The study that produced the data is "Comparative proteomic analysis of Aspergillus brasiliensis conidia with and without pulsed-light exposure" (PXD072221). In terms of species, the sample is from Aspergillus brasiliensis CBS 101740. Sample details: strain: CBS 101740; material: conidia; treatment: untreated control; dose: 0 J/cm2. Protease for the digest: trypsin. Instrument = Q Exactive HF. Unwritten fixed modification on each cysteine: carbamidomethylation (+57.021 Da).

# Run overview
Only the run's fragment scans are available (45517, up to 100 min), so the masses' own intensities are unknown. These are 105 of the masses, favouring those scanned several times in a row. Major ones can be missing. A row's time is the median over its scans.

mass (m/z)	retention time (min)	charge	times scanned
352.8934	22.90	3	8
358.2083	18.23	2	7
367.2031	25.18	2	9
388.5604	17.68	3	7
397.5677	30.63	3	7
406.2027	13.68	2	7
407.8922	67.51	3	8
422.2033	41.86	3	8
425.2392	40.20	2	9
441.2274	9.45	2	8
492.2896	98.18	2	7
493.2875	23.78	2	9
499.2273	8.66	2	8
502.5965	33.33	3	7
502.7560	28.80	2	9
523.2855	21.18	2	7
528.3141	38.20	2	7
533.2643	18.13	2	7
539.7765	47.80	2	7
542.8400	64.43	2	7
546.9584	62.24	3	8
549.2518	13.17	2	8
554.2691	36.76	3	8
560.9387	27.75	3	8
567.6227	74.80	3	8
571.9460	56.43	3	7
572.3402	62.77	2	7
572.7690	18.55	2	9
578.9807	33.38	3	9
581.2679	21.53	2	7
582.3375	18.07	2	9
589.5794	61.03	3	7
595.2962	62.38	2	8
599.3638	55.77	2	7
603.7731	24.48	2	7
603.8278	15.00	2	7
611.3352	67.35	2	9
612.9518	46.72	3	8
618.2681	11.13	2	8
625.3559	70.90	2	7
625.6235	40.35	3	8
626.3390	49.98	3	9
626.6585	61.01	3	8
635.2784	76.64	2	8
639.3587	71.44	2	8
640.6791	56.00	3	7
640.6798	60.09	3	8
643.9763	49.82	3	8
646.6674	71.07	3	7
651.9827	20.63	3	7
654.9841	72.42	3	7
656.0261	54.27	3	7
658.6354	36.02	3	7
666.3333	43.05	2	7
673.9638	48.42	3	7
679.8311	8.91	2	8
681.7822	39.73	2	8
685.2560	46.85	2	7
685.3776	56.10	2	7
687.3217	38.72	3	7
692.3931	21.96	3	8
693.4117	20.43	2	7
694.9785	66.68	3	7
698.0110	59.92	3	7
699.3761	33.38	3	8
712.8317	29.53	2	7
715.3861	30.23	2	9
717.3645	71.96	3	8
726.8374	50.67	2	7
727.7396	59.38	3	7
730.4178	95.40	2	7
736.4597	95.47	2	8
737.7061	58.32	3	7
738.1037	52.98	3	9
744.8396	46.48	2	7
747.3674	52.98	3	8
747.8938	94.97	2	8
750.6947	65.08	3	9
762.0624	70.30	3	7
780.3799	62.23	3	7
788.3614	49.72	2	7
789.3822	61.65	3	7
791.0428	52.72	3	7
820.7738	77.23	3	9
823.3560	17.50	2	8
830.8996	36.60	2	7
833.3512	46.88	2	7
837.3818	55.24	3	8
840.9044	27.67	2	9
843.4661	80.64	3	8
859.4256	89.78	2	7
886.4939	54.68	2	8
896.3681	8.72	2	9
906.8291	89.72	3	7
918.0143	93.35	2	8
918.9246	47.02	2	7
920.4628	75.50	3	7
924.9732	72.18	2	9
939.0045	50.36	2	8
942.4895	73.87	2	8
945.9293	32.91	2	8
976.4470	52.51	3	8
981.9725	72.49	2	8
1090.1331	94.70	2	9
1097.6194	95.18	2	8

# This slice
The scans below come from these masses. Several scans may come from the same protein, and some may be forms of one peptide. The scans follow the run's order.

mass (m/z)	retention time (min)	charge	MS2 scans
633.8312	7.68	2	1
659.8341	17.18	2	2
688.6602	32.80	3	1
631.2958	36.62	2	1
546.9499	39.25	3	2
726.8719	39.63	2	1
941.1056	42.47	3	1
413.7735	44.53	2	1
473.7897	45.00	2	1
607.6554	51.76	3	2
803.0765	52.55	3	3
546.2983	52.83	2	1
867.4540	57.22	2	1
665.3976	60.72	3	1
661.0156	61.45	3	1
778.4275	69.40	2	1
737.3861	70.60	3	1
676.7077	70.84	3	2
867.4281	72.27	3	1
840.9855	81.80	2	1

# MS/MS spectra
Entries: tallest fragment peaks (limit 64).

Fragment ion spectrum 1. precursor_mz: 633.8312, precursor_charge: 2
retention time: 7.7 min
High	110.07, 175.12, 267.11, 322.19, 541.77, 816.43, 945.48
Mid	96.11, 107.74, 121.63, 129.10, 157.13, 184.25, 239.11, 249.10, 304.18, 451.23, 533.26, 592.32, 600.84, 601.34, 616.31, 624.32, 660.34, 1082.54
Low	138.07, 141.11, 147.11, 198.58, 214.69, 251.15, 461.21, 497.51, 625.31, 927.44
Best match: ALHEGVNNGTVR
Reliability: high
Source protein: Inosine-5'-monophosphate dehydrogenase (ASPBRDRAFT_42584, A0A1L9UMC6)
Fragment assignments:
immonium H	110.07
a2	157.13
y1	175.12
internal HE-CO	239.11
internal HE-H2O	249.10
internal HE	267.11
b3-H2O	304.18
b3	322.19
b4	451.23
y10-NH3++	533.26
y10++	541.77
precursor-NH3++	625.31
y6	660.34
y8	816.43
y9	945.48
y10	1082.54

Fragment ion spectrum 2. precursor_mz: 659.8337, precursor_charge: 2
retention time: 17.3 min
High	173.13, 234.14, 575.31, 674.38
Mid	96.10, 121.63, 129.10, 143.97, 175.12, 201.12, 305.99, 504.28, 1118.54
Best match: SLSDNQVAAQASK
Reliability: high
Source protein: Structural maintenance of chromosomes protein (ASPBRDRAFT_51932, A0A1L9UXG0)
Fragment assignments:
y1-H2O	129.10
a2	173.13
b2	201.12
y2	234.14
y5	504.28
y6	575.31
y7	674.38
y11	1118.54

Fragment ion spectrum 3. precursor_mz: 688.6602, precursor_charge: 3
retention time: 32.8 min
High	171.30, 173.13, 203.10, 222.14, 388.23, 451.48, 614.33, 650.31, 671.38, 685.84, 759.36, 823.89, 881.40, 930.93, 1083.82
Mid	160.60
Best match: TTVDEFAPTRCPNADAAAR isolated at M+1
Reliability: high
Source protein: Chorismate synthase (ASPBRDRAFT_44967, A0A1L9UGC2)
Fragment assignments:
b2	203.10
y4	388.23
y12++	650.31
y13++	685.84
y14++	759.36
y15++	823.89
y16++	881.40
y17++	930.93

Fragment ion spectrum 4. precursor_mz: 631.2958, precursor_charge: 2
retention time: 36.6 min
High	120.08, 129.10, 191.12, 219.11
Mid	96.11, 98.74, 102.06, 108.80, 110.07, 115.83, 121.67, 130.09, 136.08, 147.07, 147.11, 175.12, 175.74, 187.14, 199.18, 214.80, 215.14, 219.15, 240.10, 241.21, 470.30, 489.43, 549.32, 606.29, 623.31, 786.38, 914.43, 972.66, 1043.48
Best match: AFEQYNNFTK
Reliability: very high
Source protein: Structural maintenance of chromosomes protein (ASPBRDRAFT_51932, A0A1L9UXG0)
Fragment assignments:
immonium E	102.06
immonium F	120.08
y1-H2O	129.10
y1-NH3	130.09
immonium Y	136.08
y1	147.11
a2	191.12
b2	219.11
y5-NH3	606.29
y5	623.31
y6	786.38
y7	914.43
y8	1043.48

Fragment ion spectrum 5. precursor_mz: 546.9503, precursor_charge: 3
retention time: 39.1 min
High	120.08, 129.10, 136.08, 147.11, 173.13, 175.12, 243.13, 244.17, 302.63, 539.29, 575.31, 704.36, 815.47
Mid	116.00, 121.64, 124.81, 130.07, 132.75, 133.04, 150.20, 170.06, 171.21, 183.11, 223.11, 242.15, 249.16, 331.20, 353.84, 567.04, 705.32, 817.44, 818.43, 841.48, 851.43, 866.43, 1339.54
Best match: SYKDQTVIEPFSPK
Reliability: high
Source protein: Structural maintenance of chromosomes protein (ASPBRDRAFT_51932, A0A1L9UXG0)
Fragment assignments:
immonium F	120.08
y1-H2O	129.10
immonium Y	136.08
y1	147.11
a2	223.11
y2	244.17
y3	331.20
y5	575.31
y6	704.36
b6-H2O	705.32
y7	817.44

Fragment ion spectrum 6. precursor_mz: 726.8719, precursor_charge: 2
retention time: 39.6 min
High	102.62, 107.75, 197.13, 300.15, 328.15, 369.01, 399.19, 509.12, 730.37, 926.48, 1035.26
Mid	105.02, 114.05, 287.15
Best match: [Acetyl]-ADVAQPVPAESQAK
Reliability: high
Source protein: Translation machinery-associated protein 22 (ASPBRDRAFT_49297, A0A1L9U2T3)
Fragment assignments:
internal PV	197.13
a3	300.15
b3	328.15
b4	399.19
y7	730.37
y9	926.48

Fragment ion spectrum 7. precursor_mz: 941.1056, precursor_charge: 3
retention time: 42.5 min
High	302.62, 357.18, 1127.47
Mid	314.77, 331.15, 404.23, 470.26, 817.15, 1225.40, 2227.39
Best match: LDQLVGQDM[Oxidation]DLADDDSQGNLKETQR isolated at M+1
Reliability: low
Source protein: Structural maintenance of chromosomes protein (ASPBRDRAFT_51932, A0A1L9UXG0), if the peptide is right
Fragment assignments:
b3	357.18
y3	404.23
b4	470.26

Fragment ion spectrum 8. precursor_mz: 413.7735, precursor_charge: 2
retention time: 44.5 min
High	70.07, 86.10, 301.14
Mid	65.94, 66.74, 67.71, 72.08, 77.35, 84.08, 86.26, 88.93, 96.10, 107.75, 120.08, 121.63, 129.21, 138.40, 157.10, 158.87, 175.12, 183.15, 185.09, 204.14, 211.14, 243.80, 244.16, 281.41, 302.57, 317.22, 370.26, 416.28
Best match: SPLLVIGK
Reliability: very high
Source protein: 2-hydroxyacyl-CoA lyase (ASPBRDRAFT_54960, A0A1L9UIX3)
Fragment assignments:
immonium P	70.07
immonium V	72.08
immonium K-NH3	84.08
immonium L/I	86.10
a2	157.10
internal PL-CO	183.15
b2	185.09
y2	204.14
internal PL	211.14
y3	317.22
y7++	370.26
y4	416.28

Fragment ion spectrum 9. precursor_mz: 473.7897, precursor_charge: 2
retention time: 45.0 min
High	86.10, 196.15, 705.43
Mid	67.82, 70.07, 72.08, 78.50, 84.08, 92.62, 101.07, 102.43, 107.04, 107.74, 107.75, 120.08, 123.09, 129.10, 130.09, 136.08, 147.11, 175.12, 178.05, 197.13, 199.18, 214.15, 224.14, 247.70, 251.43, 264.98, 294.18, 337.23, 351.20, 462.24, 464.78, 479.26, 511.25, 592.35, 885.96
Best match: QIIIQGFK
Reliability: very high
Source protein: Structural maintenance of chromosomes protein (ASPBRDRAFT_51932, A0A1L9UXG0)
Fragment assignments:
immonium K-NH3	84.08
immonium L/I	86.10
a1	101.07
immonium F	120.08
y1-H2O	129.10
y1-NH3	130.09
y1	147.11
a2	214.15
b2-H2O	224.14
y2	294.18
b3-H2O	337.23
y3	351.20
y4-NH3	462.24
precursor-H2O++	464.78
y4	479.26
y5	592.35
y6	705.43

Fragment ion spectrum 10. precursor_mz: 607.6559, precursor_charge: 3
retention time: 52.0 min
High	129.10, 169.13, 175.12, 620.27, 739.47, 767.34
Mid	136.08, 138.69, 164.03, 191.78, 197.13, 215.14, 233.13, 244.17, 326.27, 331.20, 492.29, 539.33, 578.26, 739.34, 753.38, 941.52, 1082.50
Best match: RYENGFISDPVVLSPK
Reliability: high
Source protein: Inosine-5'-monophosphate dehydrogenase (ASPBRDRAFT_42584, A0A1L9UMC6)
Fragment assignments:
y1-H2O	129.10
immonium Y	136.08
internal PV-CO	169.13
internal PV	197.13
y2	244.17
y3	331.20
b5	620.27
y7	739.47
b6	767.34
y9	941.52
b9	1082.50

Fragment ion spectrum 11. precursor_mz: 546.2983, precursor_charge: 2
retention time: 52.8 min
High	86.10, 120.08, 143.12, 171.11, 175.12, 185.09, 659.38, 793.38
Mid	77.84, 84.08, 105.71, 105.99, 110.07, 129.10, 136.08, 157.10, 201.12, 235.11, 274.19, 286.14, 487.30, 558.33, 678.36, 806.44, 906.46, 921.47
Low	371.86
Best match: GLDFTAQALR
Reliability: very high
Source protein: Glycolipid transfer protein domain-containing protein (ASPBRDRAFT_663785, A0A1L9UW68)
Fragment assignments:
immonium L/I	86.10
immonium F	120.08
a2	143.12
b2	171.11
y1	175.12
b3	286.14
y4	487.30
y5	558.33
y6	659.38
y7	806.44
y8	921.47

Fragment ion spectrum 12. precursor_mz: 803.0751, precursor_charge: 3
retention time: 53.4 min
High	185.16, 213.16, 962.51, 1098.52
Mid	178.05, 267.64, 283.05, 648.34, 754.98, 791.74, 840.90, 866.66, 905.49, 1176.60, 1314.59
Best match: VIEQFRDNQDSIGGTVTCVIR
Reliability: low
Source protein: Chorismate synthase (ASPBRDRAFT_44967, A0A1L9UGC2), if the peptide is right
Fragment assignments:
a2	185.16
b2	213.16
y5	648.34
y8	905.49
y9	962.51
b11-H2O	1314.59

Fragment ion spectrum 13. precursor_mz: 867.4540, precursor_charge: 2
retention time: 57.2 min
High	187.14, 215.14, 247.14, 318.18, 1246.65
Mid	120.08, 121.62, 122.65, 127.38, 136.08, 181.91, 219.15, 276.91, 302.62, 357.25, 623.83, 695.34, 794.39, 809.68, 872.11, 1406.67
Best match: TIICPNLQVASQYAR
Reliability: high
Source protein: Structural maintenance of chromosomes protein (ASPBRDRAFT_51932, A0A1L9UXG0)
Fragment assignments:
immonium Y	136.08
a2	187.14
b2	215.14
y11++	623.83
y6	695.34
y11	1246.65
y12	1406.67

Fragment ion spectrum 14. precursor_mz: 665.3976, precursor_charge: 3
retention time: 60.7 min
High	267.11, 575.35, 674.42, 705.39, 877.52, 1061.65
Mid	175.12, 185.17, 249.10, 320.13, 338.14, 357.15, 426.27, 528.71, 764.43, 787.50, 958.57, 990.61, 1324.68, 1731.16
Best match: KGKLPIVDANGNLVSLLSR
Reliability: high
Source protein: Inosine-5'-monophosphate dehydrogenase (ASPBRDRAFT_42584, A0A1L9UMC6)
Fragment assignments:
y1	175.12
b8++	426.27
y5	575.35
y6	674.42
y7	787.50
y9	958.57

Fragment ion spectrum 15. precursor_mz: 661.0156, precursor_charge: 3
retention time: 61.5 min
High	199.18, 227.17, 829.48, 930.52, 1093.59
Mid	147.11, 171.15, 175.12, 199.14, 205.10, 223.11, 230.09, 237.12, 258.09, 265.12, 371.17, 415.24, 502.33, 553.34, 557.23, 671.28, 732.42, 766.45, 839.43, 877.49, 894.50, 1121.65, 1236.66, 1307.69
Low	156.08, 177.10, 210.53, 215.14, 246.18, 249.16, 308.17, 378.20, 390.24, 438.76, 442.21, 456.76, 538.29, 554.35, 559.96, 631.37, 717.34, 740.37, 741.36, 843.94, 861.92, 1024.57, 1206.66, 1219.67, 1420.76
Best match: FGVPCIADGGIQNVGHIVK
Reliability: very high
Source protein: Inosine-5'-monophosphate dehydrogenase (ASPBRDRAFT_42584, A0A1L9UMC6)
Fragment assignments:
y1	147.11
a2	177.10
b2	205.10
y2	246.18
y5	553.34
y16+++	559.96
y7	766.45
y16++	839.43
y8-NH3	877.49
y8	894.50
y11	1121.65
y12	1236.66
y13	1307.69
y14	1420.76

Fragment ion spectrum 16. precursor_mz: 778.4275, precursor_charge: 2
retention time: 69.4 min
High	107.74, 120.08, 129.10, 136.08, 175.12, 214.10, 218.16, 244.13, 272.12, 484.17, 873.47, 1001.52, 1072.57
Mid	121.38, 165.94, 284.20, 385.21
Best match: DGVLVAQGVAGSVLDR
Reliability: high
Source protein: Inosine-5'-monophosphate dehydrogenase (ASPBRDRAFT_42584, A0A1L9UMC6)
Fragment assignments:
y1	175.12
a3	244.13
b3	272.12
internal LVA	284.20
b4	385.21
y9	873.47
y10	1001.52
y11	1072.57

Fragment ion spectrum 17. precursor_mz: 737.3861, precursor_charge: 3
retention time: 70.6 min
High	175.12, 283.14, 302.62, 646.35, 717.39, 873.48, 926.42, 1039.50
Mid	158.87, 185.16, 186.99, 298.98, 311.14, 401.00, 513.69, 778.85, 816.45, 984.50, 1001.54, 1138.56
Relative to scan 16, this peptide measures about 654.30 Da heavier. Shared peaks include that scan's y1, y9 and y10. Moved by the same mass: that scan's b3 to 926.42 (b8 here), b4 to 1039.50 (b9 here).
Best match: YFSEKDGVLVAQGVAGSVLDR
Reliability: very high
Source protein: Inosine-5'-monophosphate dehydrogenase (ASPBRDRAFT_42584, A0A1L9UMC6)
Fragment assignments:
y1	175.12
a2	283.14
b2	311.14
y6	646.35
y7	717.39
y8	816.45
y9	873.48
b8	926.42
y10-NH3	984.50
y10	1001.54
b9	1039.50
b10	1138.56

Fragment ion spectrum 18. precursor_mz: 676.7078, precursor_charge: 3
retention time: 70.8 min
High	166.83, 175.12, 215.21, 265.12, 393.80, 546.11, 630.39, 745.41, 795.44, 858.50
Best match: GSEIRKELEQLDQLITR
Reliability: high
Source protein: Structural maintenance of chromosomes protein (ASPBRDRAFT_51932, A0A1L9UXG0)
Fragment assignments:
y1	175.12
y5	630.39
y6	745.41
y7	858.50

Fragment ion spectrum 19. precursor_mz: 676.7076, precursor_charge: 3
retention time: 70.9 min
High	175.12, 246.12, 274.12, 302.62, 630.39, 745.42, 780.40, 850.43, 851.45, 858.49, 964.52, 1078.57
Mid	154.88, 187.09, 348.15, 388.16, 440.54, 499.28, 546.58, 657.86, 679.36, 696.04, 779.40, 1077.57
Same precursor as scan 18 and at about the same time. Recurring here: scan 18's y1, y5, y6 and y7.
Best match: GSEIRKELEQLDQLITR
Reliability: high
Source protein: Structural maintenance of chromosomes protein (ASPBRDRAFT_51932, A0A1L9UXG0)
Fragment assignments:
y1	175.12
y5	630.39
y11++	679.36
y6	745.42
y7	858.49

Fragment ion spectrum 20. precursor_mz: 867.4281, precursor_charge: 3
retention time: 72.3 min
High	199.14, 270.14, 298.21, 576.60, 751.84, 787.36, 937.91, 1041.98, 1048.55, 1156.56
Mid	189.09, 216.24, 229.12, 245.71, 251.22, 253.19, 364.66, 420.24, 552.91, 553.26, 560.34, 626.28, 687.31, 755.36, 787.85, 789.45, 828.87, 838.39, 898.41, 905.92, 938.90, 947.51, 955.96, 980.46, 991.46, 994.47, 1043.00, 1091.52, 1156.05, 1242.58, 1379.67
Best match: TSVEVTAGQSLFHYVVDTDETATK isolated at M+2
Reliability: high
Source protein: Structural maintenance of chromosomes protein (ASPBRDRAFT_51932, A0A1L9UXG0)
Fragment assignments:
b2	189.09
b3-H2O	270.14
y4	420.24
y17++	955.96
y18++	991.46
y19++	1041.98
y20++	1091.52
y21++	1156.05
y21++ M+1	1156.56

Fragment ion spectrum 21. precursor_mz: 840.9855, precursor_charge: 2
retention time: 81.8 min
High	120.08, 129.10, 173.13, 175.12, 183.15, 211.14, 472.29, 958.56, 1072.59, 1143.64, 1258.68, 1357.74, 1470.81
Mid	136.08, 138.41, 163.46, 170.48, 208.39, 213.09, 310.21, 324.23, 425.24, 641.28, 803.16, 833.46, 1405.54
Best match: LPIVDANGNLVSLLSR
Reliability: high
Source protein: Inosine-5'-monophosphate dehydrogenase (ASPBRDRAFT_42584, A0A1L9UMC6)
Fragment assignments:
y1	175.12
a2	183.15
b2	211.14
b3	324.23
y9	958.56
y10	1072.59
y11	1143.64
y12	1258.68
y13	1357.74
y14	1470.81

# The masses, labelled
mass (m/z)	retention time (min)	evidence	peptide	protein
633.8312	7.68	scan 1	ALHEGVNNGTVR	Inosine-5'-monophosphate dehydrogenase (A0A1L9UMC6)
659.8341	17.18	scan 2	SLSDNQVAAQASK	Structural maintenance of chromosomes protein (A0A1L9UXG0)
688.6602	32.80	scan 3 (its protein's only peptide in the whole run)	TTVDEFAPTRCPNADAAAR isolated at M+1	Chorismate synthase (A0A1L9UGC2) (rests on one peptide)
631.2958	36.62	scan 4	AFEQYNNFTK	Structural maintenance of chromosomes protein (A0A1L9UXG0)
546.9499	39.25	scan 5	SYKDQTVIEPFSPK	Structural maintenance of chromosomes protein (A0A1L9UXG0)
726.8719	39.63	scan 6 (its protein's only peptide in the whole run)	[Acetyl]-ADVAQPVPAESQAK	Translation machinery-associated protein 22 (A0A1L9U2T3) (rests on one peptide)
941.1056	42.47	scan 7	LDQLVGQDM[Oxidation]DLADDDSQGNLKETQR isolated at M+1 (uncertain)	Structural maintenance of chromosomes protein (A0A1L9UXG0), if the peptide is right
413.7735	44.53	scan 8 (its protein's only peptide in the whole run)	SPLLVIGK	2-hydroxyacyl-CoA lyase (A0A1L9UIX3) (rests on one peptide)
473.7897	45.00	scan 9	QIIIQGFK	Structural maintenance of chromosomes protein (A0A1L9UXG0)
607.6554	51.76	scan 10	RYENGFISDPVVLSPK	Inosine-5'-monophosphate dehydrogenase (A0A1L9UMC6)
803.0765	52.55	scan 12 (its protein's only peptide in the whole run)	VIEQFRDNQDSIGGTVTCVIR (uncertain)	Chorismate synthase (A0A1L9UGC2), if the peptide is right (rests on one peptide)
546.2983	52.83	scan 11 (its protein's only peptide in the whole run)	GLDFTAQALR	Glycolipid transfer protein domain-containing protein (A0A1L9UW68) (rests on one peptide)
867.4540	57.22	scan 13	TIICPNLQVASQYAR	Structural maintenance of chromosomes protein (A0A1L9UXG0)
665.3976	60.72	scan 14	KGKLPIVDANGNLVSLLSR	Inosine-5'-monophosphate dehydrogenase (A0A1L9UMC6)
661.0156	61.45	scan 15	FGVPCIADGGIQNVGHIVK	Inosine-5'-monophosphate dehydrogenase (A0A1L9UMC6)
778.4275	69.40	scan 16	DGVLVAQGVAGSVLDR	Inosine-5'-monophosphate dehydrogenase (A0A1L9UMC6)
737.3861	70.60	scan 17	YFSEKDGVLVAQGVAGSVLDR	Inosine-5'-monophosphate dehydrogenase (A0A1L9UMC6)
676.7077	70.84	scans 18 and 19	GSEIRKELEQLDQLITR	Structural maintenance of chromosomes protein (A0A1L9UXG0)
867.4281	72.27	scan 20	TSVEVTAGQSLFHYVVDTDETATK isolated at M+2	Structural maintenance of chromosomes protein (A0A1L9UXG0)
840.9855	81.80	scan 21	LPIVDANGNLVSLLSR	Inosine-5'-monophosphate dehydrogenase (A0A1L9UMC6)

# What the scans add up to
- Scans 1, 10, 14, 15, 16, 17 and 21: 7 peptides of Inosine-5'-monophosphate dehydrogenase (ASPBRDRAFT_42584, A0A1L9UMC6). These scans cover residues 40-55, 133-151, 285-303, 371-391 and 419-430 of its 456 residues.
- Scans 2, 4, 5, 9, 13, 18, 19 and 20: 7 peptides of Structural maintenance of chromosomes protein (ASPBRDRAFT_51932, A0A1L9UXG0). These scans cover residues 5-26, 311-323, 540-563, 621-635, 687-703 and 976-985 of its 1199 residues. Scan 7 may belong here too.